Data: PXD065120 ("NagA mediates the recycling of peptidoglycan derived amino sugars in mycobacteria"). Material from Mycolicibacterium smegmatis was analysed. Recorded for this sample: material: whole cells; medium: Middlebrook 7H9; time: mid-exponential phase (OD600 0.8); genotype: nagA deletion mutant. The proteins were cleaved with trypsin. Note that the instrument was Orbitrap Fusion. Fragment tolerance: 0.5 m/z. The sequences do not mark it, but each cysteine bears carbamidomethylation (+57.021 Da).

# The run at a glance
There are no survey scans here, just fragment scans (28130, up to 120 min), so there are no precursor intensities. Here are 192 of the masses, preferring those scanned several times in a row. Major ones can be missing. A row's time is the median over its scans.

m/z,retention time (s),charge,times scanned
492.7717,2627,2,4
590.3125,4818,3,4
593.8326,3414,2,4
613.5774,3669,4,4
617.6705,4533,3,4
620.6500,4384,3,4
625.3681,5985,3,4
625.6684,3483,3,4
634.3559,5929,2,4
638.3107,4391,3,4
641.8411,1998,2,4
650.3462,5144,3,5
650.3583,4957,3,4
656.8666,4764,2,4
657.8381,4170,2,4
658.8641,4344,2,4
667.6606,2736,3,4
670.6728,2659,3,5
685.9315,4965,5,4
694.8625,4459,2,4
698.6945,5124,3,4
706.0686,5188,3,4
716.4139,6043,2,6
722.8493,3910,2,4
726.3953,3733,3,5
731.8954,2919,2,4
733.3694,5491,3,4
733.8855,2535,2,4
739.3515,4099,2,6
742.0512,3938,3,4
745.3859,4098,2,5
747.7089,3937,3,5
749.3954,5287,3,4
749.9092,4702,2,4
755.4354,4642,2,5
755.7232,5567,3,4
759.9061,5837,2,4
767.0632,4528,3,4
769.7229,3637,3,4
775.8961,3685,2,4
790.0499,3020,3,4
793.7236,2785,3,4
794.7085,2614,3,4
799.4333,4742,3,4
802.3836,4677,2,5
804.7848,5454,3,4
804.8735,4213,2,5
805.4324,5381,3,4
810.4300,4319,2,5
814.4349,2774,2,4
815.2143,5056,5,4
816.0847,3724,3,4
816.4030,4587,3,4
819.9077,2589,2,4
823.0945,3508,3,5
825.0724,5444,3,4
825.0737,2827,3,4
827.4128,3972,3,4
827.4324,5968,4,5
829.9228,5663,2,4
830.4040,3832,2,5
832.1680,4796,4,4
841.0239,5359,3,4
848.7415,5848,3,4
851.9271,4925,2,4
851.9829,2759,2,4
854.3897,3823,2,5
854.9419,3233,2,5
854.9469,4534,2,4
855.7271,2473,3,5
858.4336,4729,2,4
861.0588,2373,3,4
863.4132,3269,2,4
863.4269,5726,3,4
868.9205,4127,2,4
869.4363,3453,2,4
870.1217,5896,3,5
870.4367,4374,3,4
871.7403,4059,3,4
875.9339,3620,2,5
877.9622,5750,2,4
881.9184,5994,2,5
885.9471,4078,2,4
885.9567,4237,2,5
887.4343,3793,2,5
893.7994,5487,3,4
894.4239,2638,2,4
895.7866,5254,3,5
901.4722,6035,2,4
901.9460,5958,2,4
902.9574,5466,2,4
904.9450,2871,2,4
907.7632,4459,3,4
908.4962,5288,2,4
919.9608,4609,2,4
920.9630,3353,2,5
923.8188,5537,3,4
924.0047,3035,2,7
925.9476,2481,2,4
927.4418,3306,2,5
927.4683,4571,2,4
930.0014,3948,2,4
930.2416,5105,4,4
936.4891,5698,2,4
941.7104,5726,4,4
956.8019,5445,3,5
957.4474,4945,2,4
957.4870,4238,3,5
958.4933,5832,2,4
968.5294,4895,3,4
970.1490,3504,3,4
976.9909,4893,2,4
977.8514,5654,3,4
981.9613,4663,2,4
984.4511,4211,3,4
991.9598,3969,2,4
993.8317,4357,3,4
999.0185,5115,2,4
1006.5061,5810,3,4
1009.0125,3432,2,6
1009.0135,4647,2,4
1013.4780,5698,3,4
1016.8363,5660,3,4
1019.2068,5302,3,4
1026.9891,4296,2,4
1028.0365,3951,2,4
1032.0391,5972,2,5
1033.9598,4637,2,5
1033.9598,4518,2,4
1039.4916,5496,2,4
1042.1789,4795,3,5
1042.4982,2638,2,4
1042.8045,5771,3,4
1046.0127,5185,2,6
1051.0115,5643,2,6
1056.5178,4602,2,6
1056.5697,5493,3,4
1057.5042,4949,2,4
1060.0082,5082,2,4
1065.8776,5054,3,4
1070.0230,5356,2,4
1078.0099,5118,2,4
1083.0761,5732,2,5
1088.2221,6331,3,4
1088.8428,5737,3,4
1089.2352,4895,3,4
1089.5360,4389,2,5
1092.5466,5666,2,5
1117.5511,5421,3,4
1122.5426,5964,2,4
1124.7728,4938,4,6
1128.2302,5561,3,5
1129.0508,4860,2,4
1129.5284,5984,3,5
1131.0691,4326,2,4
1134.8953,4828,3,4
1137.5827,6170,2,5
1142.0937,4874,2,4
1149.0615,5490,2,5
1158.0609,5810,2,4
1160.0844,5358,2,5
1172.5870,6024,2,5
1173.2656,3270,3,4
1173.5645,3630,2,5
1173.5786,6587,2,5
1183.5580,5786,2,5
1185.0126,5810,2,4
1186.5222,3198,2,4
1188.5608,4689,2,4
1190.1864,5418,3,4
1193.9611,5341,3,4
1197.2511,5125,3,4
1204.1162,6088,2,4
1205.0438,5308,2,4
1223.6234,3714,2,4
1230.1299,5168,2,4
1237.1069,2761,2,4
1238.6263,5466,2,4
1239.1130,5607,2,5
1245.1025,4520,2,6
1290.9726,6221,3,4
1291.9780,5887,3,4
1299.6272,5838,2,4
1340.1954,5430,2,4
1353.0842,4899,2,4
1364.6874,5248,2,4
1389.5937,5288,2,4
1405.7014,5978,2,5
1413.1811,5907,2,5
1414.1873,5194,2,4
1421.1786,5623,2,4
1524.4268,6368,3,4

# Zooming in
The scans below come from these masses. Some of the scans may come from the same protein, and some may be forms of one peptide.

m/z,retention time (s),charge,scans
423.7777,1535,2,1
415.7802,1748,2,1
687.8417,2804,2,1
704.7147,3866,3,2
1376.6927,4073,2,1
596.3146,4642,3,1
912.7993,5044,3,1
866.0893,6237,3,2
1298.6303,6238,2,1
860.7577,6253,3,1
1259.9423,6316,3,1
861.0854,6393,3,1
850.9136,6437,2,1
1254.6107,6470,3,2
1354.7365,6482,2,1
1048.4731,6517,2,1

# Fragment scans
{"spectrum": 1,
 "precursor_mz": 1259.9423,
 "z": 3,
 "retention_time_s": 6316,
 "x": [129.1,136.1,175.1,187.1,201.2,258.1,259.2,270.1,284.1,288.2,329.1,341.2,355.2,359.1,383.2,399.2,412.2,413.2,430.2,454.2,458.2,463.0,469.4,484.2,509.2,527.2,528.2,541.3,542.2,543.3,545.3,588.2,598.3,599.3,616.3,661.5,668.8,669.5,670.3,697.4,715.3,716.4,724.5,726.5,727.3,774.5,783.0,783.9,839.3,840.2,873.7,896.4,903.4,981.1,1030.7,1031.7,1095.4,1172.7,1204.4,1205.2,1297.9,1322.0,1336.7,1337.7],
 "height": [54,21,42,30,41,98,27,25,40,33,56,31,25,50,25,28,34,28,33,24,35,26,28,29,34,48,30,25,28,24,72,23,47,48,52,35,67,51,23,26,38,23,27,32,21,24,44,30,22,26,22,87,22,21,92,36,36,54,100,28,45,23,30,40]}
ID: AGEATDAVIDELADAM(ox)EPGDIIIDGGNALYTDTIRR
How sure: good
Protein: 6-phosphogluconate dehydrogenase, decarboxylating (gnd, A0QYE7)
Assigned peaks: 175.1 = y1; 463.0 = y7++; 1336.7 = y12; 726.5 = y13++; 783.0 = y14++; 1030.7 = y19++; 1095.4 = y20++; 1204.4 = y22++; 129.1 = b2; 258.1 = b3; 329.1 = b4; 430.2 = b5; 616.3 = b7; 715.3 = b8; 412.2 = b5-H2O; 527.2 = b6-H2O; 697.4 = b8-H2O; 588.2 = a7; 545.3 = y4 or b6; 136.1 = immonium Y; 716.4 = b8 isotope

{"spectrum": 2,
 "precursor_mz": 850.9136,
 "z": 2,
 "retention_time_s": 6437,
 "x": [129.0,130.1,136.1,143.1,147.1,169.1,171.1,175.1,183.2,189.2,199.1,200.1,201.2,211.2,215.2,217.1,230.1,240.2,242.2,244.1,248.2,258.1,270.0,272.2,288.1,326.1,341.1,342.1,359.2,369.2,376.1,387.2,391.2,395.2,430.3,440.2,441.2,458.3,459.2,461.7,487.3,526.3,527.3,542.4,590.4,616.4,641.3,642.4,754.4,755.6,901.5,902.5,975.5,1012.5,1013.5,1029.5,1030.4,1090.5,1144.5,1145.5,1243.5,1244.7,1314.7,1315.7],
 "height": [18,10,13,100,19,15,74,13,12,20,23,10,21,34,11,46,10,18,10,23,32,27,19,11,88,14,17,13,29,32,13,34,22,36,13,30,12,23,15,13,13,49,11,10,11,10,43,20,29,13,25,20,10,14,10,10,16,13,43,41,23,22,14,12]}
ID: AVSEAVDQFIDMFTK
How sure: firm
Protein: Phosphoenolpyruvate-protein phosphotransferase (MSMEI_0086, I7FCF3)
Assigned peaks: 147.1 = y1; 248.2 = y2; 395.2 = y3; 526.3 = y4; 641.3 = y5; 754.4 = y6; 901.5 = y7; 1029.5 = y8; 1144.5 = y9; 1243.5 = y10; 1314.7 = y11; 171.1 = b2; 258.1 = b3; 387.2 = b4; 458.3 = b5; 129.0 = y1-H2O; 1012.5 = y8-NH3; 240.2 = b3-H2O; 369.2 = b4-H2O; 440.2 = b5-H2O; 143.1 = a2; 359.2 = a4; 430.3 = a5; 441.2 = b5-H2O isotope; 527.3 = y4 isotope; 642.4 = y5 isotope; 755.6 = y6 isotope; 1013.5 = y8-NH3 isotope; 1244.7 = y10 isotope; 1315.7 = y11 isotope

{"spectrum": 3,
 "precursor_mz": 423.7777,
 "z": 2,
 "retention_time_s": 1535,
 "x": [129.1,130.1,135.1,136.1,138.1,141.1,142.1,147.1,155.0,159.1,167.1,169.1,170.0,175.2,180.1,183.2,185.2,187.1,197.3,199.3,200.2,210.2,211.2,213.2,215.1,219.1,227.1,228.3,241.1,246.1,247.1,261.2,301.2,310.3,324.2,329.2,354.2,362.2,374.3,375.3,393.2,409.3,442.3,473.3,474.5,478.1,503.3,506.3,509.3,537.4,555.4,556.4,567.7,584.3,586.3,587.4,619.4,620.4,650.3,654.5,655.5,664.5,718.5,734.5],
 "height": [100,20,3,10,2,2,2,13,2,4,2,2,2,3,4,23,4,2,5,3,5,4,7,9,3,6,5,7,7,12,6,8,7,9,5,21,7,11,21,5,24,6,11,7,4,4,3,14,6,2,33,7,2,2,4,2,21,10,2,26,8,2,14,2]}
ID: KVLIM(ox)VK
How sure: firm
Protein: 6-phosphogluconate dehydrogenase, decarboxylating (gnd, A0QYE7)
Assigned peaks: 147.1 = y1; 246.1 = y2; 393.2 = y3; 506.3 = y4; 619.4 = y5; 310.3 = y5++; 718.5 = y6; 129.1 = y1-H2O; 210.2 = b2-H2O; 211.2 = b2-NH3; 324.2 = b3-NH3; 584.3 = b5-NH3; 200.2 = a2; 620.4 = y5 isotope

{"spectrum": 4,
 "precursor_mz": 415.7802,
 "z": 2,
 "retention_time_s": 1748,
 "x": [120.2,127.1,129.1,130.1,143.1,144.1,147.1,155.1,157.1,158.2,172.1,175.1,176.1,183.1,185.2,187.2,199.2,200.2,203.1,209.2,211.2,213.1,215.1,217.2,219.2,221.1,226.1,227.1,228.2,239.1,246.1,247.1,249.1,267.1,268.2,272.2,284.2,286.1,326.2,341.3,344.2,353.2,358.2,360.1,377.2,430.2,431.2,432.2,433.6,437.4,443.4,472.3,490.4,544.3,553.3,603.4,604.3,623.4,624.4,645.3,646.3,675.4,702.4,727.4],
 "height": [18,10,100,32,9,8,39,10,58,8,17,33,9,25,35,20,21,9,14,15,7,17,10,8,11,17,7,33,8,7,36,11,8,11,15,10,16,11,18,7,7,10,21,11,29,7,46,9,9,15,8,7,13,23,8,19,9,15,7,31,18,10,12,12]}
Relative to scan 3, the neutral mass is about 16.00 Da lighter. Shared peaks include that scan's y1 and y2. Shifted by that mass: scan 3's y3 to 377.2, y4 to 490.4, y5 to 603.4, y6 to 702.4.
ID: KVLIMVK
How sure: firm
Protein: 6-phosphogluconate dehydrogenase, decarboxylating (gnd, A0QYE7)
Assigned peaks: 147.1 = y1; 246.1 = y2; 377.2 = y3; 490.4 = y4; 603.4 = y5; 702.4 = y6; 341.3 = b3; 129.1 = y1-H2O; 472.3 = y4-H2O; 211.2 = b2-NH3; 604.3 = y5 isotope

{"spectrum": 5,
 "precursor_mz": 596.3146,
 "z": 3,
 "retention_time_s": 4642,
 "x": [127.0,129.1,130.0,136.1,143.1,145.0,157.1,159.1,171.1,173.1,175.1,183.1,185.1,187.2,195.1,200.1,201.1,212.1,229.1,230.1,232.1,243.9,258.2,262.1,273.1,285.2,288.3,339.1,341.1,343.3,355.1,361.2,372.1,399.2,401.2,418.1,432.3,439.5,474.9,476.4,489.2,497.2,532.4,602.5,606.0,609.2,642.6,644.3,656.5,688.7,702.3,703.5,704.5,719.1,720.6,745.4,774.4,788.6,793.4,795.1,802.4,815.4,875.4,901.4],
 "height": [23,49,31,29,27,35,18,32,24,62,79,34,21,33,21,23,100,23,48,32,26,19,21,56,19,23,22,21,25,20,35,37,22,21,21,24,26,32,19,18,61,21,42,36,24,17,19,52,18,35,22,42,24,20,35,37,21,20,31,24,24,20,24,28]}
ID: ATGAAAEVLGATATLAQDR
How sure: firm
Protein: Phosphoenolpyruvate-protein phosphotransferase (MSMEI_0086, I7FCF3)
Assigned peaks: 175.1 = y1; 418.1 = y3; 489.2 = y4; 602.5 = y5; 703.5 = y6; 774.4 = y7; 875.4 = y8; 173.1 = b2; 157.1 = y1-H2O; 401.2 = y3-NH3; 212.1 = b3-H2O; 145.0 = a2; 273.1 = a4 or y2-NH3; 704.5 = y6 isotope

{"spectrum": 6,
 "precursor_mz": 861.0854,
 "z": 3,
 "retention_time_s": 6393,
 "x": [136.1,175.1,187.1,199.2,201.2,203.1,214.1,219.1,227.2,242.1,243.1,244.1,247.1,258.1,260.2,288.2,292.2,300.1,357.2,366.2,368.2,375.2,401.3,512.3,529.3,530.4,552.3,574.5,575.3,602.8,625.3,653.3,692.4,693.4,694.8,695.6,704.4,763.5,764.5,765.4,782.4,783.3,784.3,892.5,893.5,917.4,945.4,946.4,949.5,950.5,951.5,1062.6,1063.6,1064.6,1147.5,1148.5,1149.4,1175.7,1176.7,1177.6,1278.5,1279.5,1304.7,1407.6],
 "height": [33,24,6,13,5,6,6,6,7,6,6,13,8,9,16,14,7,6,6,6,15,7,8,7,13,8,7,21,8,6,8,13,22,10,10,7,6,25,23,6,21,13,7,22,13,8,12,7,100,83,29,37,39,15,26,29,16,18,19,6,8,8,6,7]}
ID: MVHN(deam)GIEYSDMQLIGEAYQLLR
How sure: good
Protein: 6-phosphogluconate dehydrogenase, decarboxylating (gnd, A0QYE7)
Assigned peaks: 175.1 = y1; 288.2 = y2; 401.3 = y3; 201.2 = y3++; 529.3 = y4; 692.4 = y5; 763.5 = y6; 892.5 = y7; 949.5 = y8; 1062.6 = y9; 1175.7 = y10; 368.2 = b3; 242.1 = b4++; 653.3 = b6; 782.4 = b7; 1147.5 = b10; 574.5 = b10++; 1278.5 = b11; 694.8 = b12-H2O++; 203.1 = a2; 625.3 = a6; 917.4 = a8; 945.4 = b8 or b17++; 136.1 = immonium Y; 693.4 = y5 isotope; 783.3 = b7 isotope; 893.5 = y7 isotope; 1279.5 = b11 isotope

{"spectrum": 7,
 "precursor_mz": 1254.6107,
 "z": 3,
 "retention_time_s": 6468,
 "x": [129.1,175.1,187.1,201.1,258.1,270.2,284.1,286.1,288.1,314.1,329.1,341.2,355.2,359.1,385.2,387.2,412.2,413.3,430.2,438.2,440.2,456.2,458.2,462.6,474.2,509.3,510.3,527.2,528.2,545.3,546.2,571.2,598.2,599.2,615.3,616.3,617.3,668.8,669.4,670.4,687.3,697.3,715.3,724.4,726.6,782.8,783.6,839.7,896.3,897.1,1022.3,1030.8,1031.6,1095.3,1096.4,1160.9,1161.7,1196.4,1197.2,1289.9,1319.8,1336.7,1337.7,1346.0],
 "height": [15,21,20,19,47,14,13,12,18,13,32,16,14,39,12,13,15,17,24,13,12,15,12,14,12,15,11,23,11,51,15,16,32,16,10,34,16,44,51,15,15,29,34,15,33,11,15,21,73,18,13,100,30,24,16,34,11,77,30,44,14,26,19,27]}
Against scan 1, the neutral mass is about 15.99 Da lighter. The peaks in common include that scan's b5, b7, b8, y1, y12, y13++, y19++ and y20++. Shifted by that mass, divided by the ion's charge: that scan's y22++ to 1196.4.
ID: AGEATDAVIDELADAMEPGDIIIDGGNALYTDTIRR
How sure: firm
Protein: 6-phosphogluconate dehydrogenase, decarboxylating (gnd, A0QYE7)
Assigned peaks: 175.1 = y1; 545.3 = y4; 1336.7 = y12; 668.8 = y12++; 726.6 = y13++; 839.7 = y15++; 896.3 = y16++; 1030.8 = y19++; 1095.3 = y20++; 1160.9 = y21++; 1196.4 = y22++; 1346.0 = y25++; 129.1 = b2; 258.1 = b3; 329.1 = b4; 430.2 = b5; 616.3 = b7; 715.3 = b8; 314.1 = y2-NH3; 412.2 = b5-H2O; 527.2 = b6-H2O; 598.2 = b7-H2O; 697.3 = b8-H2O; 546.2 = y4 isotope; 599.2 = b7-H2O isotope; 617.3 = b7 isotope; 1337.7 = y12 isotope

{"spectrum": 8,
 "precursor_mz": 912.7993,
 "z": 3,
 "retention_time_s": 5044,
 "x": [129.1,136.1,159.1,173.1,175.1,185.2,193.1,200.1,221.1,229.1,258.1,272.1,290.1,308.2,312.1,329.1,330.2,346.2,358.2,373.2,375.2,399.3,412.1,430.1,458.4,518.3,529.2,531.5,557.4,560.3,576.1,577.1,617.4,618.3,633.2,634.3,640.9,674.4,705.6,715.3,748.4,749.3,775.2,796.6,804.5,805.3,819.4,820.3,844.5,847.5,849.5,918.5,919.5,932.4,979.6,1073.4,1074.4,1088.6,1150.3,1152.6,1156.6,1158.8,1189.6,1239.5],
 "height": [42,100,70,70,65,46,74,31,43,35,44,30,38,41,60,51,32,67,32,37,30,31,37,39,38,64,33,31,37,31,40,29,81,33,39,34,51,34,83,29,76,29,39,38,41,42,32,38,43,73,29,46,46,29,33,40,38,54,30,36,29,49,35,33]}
ID: TASSTPSSTTGTAQIGVTGLAVMGSNIAR
How sure: good
Protein: 6-phosphogluconate dehydrogenase, decarboxylating (gnd, A0QYE7)
Assigned peaks: 175.1 = y1; 560.3 = y5; 617.4 = y6; 748.4 = y7; 847.5 = y8; 918.5 = y9; 1088.6 = y11; 1189.6 = y12; 1239.5 = y26++; 173.1 = b2; 1150.3 = b13; 329.1 = b4-H2O; 618.3 = y6 isotope; 749.3 = y7 isotope

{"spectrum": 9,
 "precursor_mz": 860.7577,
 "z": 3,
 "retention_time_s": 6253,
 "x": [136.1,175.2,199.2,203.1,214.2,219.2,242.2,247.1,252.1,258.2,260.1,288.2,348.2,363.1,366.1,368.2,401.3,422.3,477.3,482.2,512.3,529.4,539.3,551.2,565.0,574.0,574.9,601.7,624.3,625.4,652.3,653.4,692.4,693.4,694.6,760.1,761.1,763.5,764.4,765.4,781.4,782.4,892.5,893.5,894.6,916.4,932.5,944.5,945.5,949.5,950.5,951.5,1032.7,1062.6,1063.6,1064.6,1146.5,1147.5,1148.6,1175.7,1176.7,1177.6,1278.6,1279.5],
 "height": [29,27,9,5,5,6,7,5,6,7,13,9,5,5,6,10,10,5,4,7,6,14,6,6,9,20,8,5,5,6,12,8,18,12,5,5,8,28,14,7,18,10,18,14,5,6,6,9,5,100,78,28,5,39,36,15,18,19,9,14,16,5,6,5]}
Compared with scan 6, the neutral mass is about 0.98 Da lighter. Recurring here: that scan's y3, y4, y5, y6, y7, y8, y9 and y10.
ID: MVHNGIEYSDMQLIGEAYQLLR
How sure: firm
Protein: 6-phosphogluconate dehydrogenase, decarboxylating (gnd, A0QYE7)
Assigned peaks: 175.2 = y1; 288.2 = y2; 401.3 = y3; 529.4 = y4; 692.4 = y5; 763.5 = y6; 892.5 = y7; 949.5 = y8; 1062.6 = y9; 1175.7 = y10; 368.2 = b3; 482.2 = b4; 539.3 = b5; 652.3 = b6; 781.4 = b7; 944.5 = b8; 1146.5 = b10; 574.0 = b10++; 760.1 = b13++; 1147.5 = b20++; 512.3 = y4-NH3; 932.5 = y8-NH3; 203.1 = a2; 624.3 = a6; 136.1 = immonium Y; 764.4 = y6 isotope; 782.4 = b7 isotope; 945.5 = b8 isotope

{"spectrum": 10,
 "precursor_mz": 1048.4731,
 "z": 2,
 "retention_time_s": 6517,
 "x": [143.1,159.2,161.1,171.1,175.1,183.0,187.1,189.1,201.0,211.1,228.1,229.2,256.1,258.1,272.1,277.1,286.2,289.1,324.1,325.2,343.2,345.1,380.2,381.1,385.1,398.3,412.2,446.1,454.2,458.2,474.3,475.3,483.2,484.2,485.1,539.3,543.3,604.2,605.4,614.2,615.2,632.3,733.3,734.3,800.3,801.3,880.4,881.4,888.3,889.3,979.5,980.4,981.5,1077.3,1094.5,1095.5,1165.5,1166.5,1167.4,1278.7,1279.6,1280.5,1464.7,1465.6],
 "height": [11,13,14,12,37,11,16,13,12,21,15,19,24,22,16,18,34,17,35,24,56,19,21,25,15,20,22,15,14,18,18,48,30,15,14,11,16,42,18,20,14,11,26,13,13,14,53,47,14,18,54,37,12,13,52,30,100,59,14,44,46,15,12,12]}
ID: DGLGMSAGEIADVFEEWNR
How sure: firm
Protein: 6-phosphogluconate dehydrogenase, decarboxylating (gnd, A0QYE7)
Assigned peaks: 175.1 = y1; 289.1 = y2; 475.3 = y3; 604.2 = y4; 733.3 = y5; 880.4 = y6; 979.5 = y7; 1094.5 = y8; 1165.5 = y9; 1278.7 = y10; 1464.7 = y12; 286.2 = b3; 343.2 = b4; 474.3 = b5; 632.3 = b7; 272.1 = y2-NH3; 458.2 = y3-NH3; 543.3 = b6-H2O; 614.2 = b7-H2O; 800.3 = b9-H2O; 258.1 = a3; 159.2 = immonium W; 734.3 = y5 isotope; 980.4 = y7 isotope; 1095.5 = y8 isotope; 1166.5 = y9 isotope; 1465.6 = y12 isotope

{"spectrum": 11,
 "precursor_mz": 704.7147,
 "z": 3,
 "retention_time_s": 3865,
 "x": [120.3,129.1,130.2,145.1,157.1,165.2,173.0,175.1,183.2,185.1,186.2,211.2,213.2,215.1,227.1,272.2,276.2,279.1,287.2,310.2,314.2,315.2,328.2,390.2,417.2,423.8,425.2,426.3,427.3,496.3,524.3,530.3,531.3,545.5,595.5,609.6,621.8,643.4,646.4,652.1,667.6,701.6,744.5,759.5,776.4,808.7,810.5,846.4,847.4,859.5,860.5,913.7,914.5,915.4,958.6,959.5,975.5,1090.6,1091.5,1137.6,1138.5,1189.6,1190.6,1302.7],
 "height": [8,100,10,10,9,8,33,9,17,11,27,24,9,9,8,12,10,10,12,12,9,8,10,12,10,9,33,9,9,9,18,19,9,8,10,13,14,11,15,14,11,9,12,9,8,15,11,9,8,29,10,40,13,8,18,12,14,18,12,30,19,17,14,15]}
ID: TGKPLVDVIVDEAEQKGTGR
How sure: firm
Protein: 6-phosphogluconate dehydrogenase, decarboxylating (gnd, A0QYE7)
Assigned peaks: 175.1 = y1; 390.2 = y4; 646.4 = y6; 846.4 = y8; 423.8 = y8++; 975.5 = y9; 1090.6 = y10; 1189.6 = y11; 595.5 = y11++; 1302.7 = y12; 701.6 = y13++; 808.7 = y15++; 913.7 = y17++; 609.6 = y17+++; 287.2 = b3; 810.5 = b8; 1137.6 = b11; 157.1 = y1-H2O; 215.1 = y2-NH3; 652.1 = y12++ or y18+++; 1091.5 = y10 isotope; 1138.5 = b11 isotope; 1190.6 = y11 isotope

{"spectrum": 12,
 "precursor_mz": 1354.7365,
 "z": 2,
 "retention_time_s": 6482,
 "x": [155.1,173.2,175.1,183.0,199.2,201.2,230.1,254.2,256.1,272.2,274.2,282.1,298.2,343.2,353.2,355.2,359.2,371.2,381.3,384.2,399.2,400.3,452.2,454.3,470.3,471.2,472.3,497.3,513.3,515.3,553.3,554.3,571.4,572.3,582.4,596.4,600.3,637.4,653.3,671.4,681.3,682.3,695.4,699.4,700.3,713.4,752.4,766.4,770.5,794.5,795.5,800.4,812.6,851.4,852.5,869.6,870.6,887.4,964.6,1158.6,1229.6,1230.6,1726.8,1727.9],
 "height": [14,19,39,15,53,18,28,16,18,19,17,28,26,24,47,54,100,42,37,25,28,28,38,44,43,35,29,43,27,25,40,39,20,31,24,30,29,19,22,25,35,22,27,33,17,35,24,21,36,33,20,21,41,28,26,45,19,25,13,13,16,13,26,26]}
ID: VVVTATQLGIPVPGFASALSYYDALR
How sure: firm
Protein: 6-phosphogluconate dehydrogenase, decarboxylating (gnd, A0QYE7)
Assigned peaks: 175.1 = y1; 359.2 = y3; 637.4 = y5; 800.4 = y6; 887.4 = y7; 1158.6 = y10; 1229.6 = y11; 1726.8 = y16; 199.2 = b2; 298.2 = b3; 399.2 = b4; 470.3 = b5; 571.4 = b6; 699.4 = b7; 812.6 = b8; 869.6 = b9; 381.3 = b4-H2O; 452.2 = b5-H2O; 553.3 = b6-H2O; 681.3 = b7-H2O; 794.5 = b8-H2O; 851.4 = b9-H2O; 964.6 = b10-H2O; 671.4 = a7; 700.3 = b7 isotope; 870.6 = b9 isotope; 1230.6 = y11 isotope; 1727.9 = y16 isotope

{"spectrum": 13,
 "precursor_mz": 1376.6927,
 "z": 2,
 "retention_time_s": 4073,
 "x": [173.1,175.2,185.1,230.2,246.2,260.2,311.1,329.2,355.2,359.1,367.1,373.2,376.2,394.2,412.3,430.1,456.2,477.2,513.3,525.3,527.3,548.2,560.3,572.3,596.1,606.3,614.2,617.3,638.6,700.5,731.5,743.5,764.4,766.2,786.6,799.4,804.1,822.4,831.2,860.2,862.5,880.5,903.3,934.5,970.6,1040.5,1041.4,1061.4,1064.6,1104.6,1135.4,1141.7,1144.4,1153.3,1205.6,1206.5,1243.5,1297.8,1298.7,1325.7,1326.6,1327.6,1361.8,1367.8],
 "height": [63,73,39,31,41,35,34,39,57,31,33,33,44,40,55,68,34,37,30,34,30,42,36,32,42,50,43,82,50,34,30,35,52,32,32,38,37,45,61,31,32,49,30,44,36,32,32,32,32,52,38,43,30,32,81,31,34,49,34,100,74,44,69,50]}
Relative to scan 8, the neutral mass is about 15.99 Da heavier. Recurring here: that scan's b2, y1, y5 and y6. Moved by the same mass: that scan's y7 to 764.4, y9 to 934.5, y11 to 1104.6, y12 to 1205.6.
ID: TASSTPSSTTGTAQIGVTGLAVM(ox)GSNIAR
How sure: firm
Protein: 6-phosphogluconate dehydrogenase, decarboxylating (gnd, A0QYE7)
Assigned peaks: 175.2 = y1; 246.2 = y2; 560.3 = y5; 617.3 = y6; 764.4 = y7; 934.5 = y9; 1104.6 = y11; 1205.6 = y12; 1361.8 = y14; 1153.3 = y24++; 173.1 = b2; 260.2 = b3; 1144.4 = y24-H2O++; 329.2 = b4-H2O; 527.3 = b6-H2O; 903.3 = b10-H2O; 1367.8 = p-H2O++; 1206.5 = y12 isotope

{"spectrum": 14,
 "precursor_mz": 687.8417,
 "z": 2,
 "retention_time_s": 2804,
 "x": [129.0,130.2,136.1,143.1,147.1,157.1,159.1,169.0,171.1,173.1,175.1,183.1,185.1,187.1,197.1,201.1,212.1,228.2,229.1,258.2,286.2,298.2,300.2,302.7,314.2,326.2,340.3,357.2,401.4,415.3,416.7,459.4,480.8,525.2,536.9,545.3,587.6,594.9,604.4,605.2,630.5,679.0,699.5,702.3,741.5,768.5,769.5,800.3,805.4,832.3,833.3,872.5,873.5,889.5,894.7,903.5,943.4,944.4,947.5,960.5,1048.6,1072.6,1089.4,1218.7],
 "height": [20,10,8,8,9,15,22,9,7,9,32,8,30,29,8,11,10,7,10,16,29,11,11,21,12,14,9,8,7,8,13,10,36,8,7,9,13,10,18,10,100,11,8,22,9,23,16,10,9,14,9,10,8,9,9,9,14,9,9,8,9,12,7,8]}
ID: DAVEAGIDSWRR
How sure: firm
Protein: 6-phosphogluconate dehydrogenase, decarboxylating (gnd, A0QYE7)
Assigned peaks: 175.1 = y1; 604.4 = y4; 832.3 = y6; 416.7 = y6++; 889.5 = y7; 960.5 = y8; 480.8 = y8++; 1089.4 = y9; 545.3 = y9++; 594.9 = y10++; 630.5 = y11++; 187.1 = b2; 286.2 = b3; 415.3 = b4; 314.2 = y2-NH3; 702.3 = y5-NH3; 872.5 = y7-NH3; 1072.6 = y9-NH3; 169.0 = b2-H2O; 525.2 = b6-H2O; 258.2 = a3; 679.0 = p-H2O++; 833.3 = y6 isotope

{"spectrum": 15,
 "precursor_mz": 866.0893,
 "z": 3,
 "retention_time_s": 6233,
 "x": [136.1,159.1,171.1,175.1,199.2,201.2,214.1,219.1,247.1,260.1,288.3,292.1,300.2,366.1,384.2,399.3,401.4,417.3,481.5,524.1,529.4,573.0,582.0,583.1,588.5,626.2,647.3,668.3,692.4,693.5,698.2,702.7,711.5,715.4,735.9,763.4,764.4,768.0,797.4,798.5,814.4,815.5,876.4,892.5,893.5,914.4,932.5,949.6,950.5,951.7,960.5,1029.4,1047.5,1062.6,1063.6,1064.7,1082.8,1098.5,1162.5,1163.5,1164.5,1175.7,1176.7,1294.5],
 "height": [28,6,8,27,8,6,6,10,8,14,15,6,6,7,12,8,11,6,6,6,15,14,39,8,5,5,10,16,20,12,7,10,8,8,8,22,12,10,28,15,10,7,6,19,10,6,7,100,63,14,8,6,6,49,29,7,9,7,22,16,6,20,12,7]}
Compared with scan 9, this peptide measures about 15.99 Da heavier. Shared peaks include that scan's y3, y4, y5, y6, y7, y8, y9 and y10. Shifted by that mass: scan 9's b3 to 384.2, b6 to 668.3, b7 to 797.4, b8 to 960.5, b10 to 1162.5.
ID: M(ox)VHNGIEYSDMQLIGEAYQLLR
How sure: firm
Protein: 6-phosphogluconate dehydrogenase, decarboxylating (gnd, A0QYE7)
Assigned peaks: 175.1 = y1; 288.3 = y2; 401.4 = y3; 201.2 = y3++; 529.4 = y4; 692.4 = y5; 763.4 = y6; 892.5 = y7; 949.6 = y8; 1062.6 = y9; 1175.7 = y10; 588.5 = y10++; 247.1 = b2; 384.2 = b3; 668.3 = b6; 797.4 = b7; 399.3 = b7++; 960.5 = b8; 1047.5 = b9; 1162.5 = b10; 582.0 = b10++; 647.3 = b11++; 711.5 = b12++; 768.0 = b13++; 366.1 = b3-H2O; 1029.4 = b9-H2O; 219.1 = a2; 136.1 = immonium Y; 693.5 = y5 isotope; 764.4 = y6 isotope; 798.5 = b7 isotope; 893.5 = y7 isotope; 950.5 = y8 isotope; 1063.6 = y9 isotope; 1163.5 = b10 isotope; 1176.7 = y10 isotope

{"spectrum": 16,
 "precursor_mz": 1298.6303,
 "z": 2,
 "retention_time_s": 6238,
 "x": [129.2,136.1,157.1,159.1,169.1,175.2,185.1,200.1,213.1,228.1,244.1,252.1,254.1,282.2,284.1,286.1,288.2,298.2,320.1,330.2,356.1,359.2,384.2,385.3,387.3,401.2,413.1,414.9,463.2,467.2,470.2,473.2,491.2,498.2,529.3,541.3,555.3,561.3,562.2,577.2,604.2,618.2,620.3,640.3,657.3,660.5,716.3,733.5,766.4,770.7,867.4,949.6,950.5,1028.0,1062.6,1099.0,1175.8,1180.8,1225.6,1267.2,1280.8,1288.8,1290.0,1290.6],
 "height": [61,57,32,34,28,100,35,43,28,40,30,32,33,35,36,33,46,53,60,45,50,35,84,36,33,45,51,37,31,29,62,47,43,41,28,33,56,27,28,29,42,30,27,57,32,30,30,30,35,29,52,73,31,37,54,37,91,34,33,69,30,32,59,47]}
Same neutral mass as scan 15, in a different charge state and at about the same time. Shared peaks include that scan's b3, y1, y2, y3, y4, y8 and y9.
ID: M(ox)VHNGIEYSDMQLIGEAYQLLR
How sure: firm
Protein: 6-phosphogluconate dehydrogenase, decarboxylating (gnd, A0QYE7)
Assigned peaks: 175.2 = y1; 288.2 = y2; 401.2 = y3; 529.3 = y4; 949.6 = y8; 1062.6 = y9; 384.2 = b3; 498.2 = b4; 555.3 = b5; 356.1 = a3; 1175.8 = y10 or y20++; 1290.0 = p-H2O++; 136.1 = immonium Y; 950.5 = y8 isotope

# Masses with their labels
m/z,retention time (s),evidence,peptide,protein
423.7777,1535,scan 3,KVLIM(ox)VK,gnd
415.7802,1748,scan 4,KVLIMVK,gnd
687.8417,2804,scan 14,DAVEAGIDSWRR,gnd
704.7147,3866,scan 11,TGKPLVDVIVDEAEQKGTGR,gnd
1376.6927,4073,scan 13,TASSTPSSTTGTAQIGVTGLAVM(ox)GSNIAR,gnd
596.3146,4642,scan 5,ATGAAAEVLGATATLAQDR,Phosphoenolpyruvate-protein phosphotransferase (I7FCF3)
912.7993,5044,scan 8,TASSTPSSTTGTAQIGVTGLAVMGSNIAR,gnd
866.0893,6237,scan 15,M(ox)VHNGIEYSDMQLIGEAYQLLR,gnd
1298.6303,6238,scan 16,M(ox)VHNGIEYSDMQLIGEAYQLLR,gnd
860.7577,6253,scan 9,MVHNGIEYSDMQLIGEAYQLLR,gnd
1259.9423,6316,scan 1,AGEATDAVIDELADAM(ox)EPGDIIIDGGNALYTDTIRR,gnd
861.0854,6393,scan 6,MVHN(deam)GIEYSDMQLIGEAYQLLR,gnd
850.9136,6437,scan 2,AVSEAVDQFIDMFTK,Phosphoenolpyruvate-protein phosphotransferase (I7FCF3)
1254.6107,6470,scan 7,AGEATDAVIDELADAMEPGDIIIDGGNALYTDTIRR,gnd
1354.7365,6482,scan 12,VVVTATQLGIPVPGFASALSYYDALR,gnd
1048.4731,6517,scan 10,DGLGMSAGEIADVFEEWNR,gnd

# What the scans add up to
- Scans 1, 3, 4, 6, 7, 8, 9, 10, 11, 12, 13, 14, 15 and 16: 8 peptides of 6-phosphogluconate dehydrogenase, decarboxylating (gnd, A0QYE7). These scans cover residues 2-30, 80-122, 194-234, 256-275 and 406-443 of its 488 residues.
- Scans 2 and 5: 2 peptides of Phosphoenolpyruvate-protein phosphotransferase (MSMEI_0086, I7FCF3). These scans cover residues 110-128 and 147-161 of its 598 residues.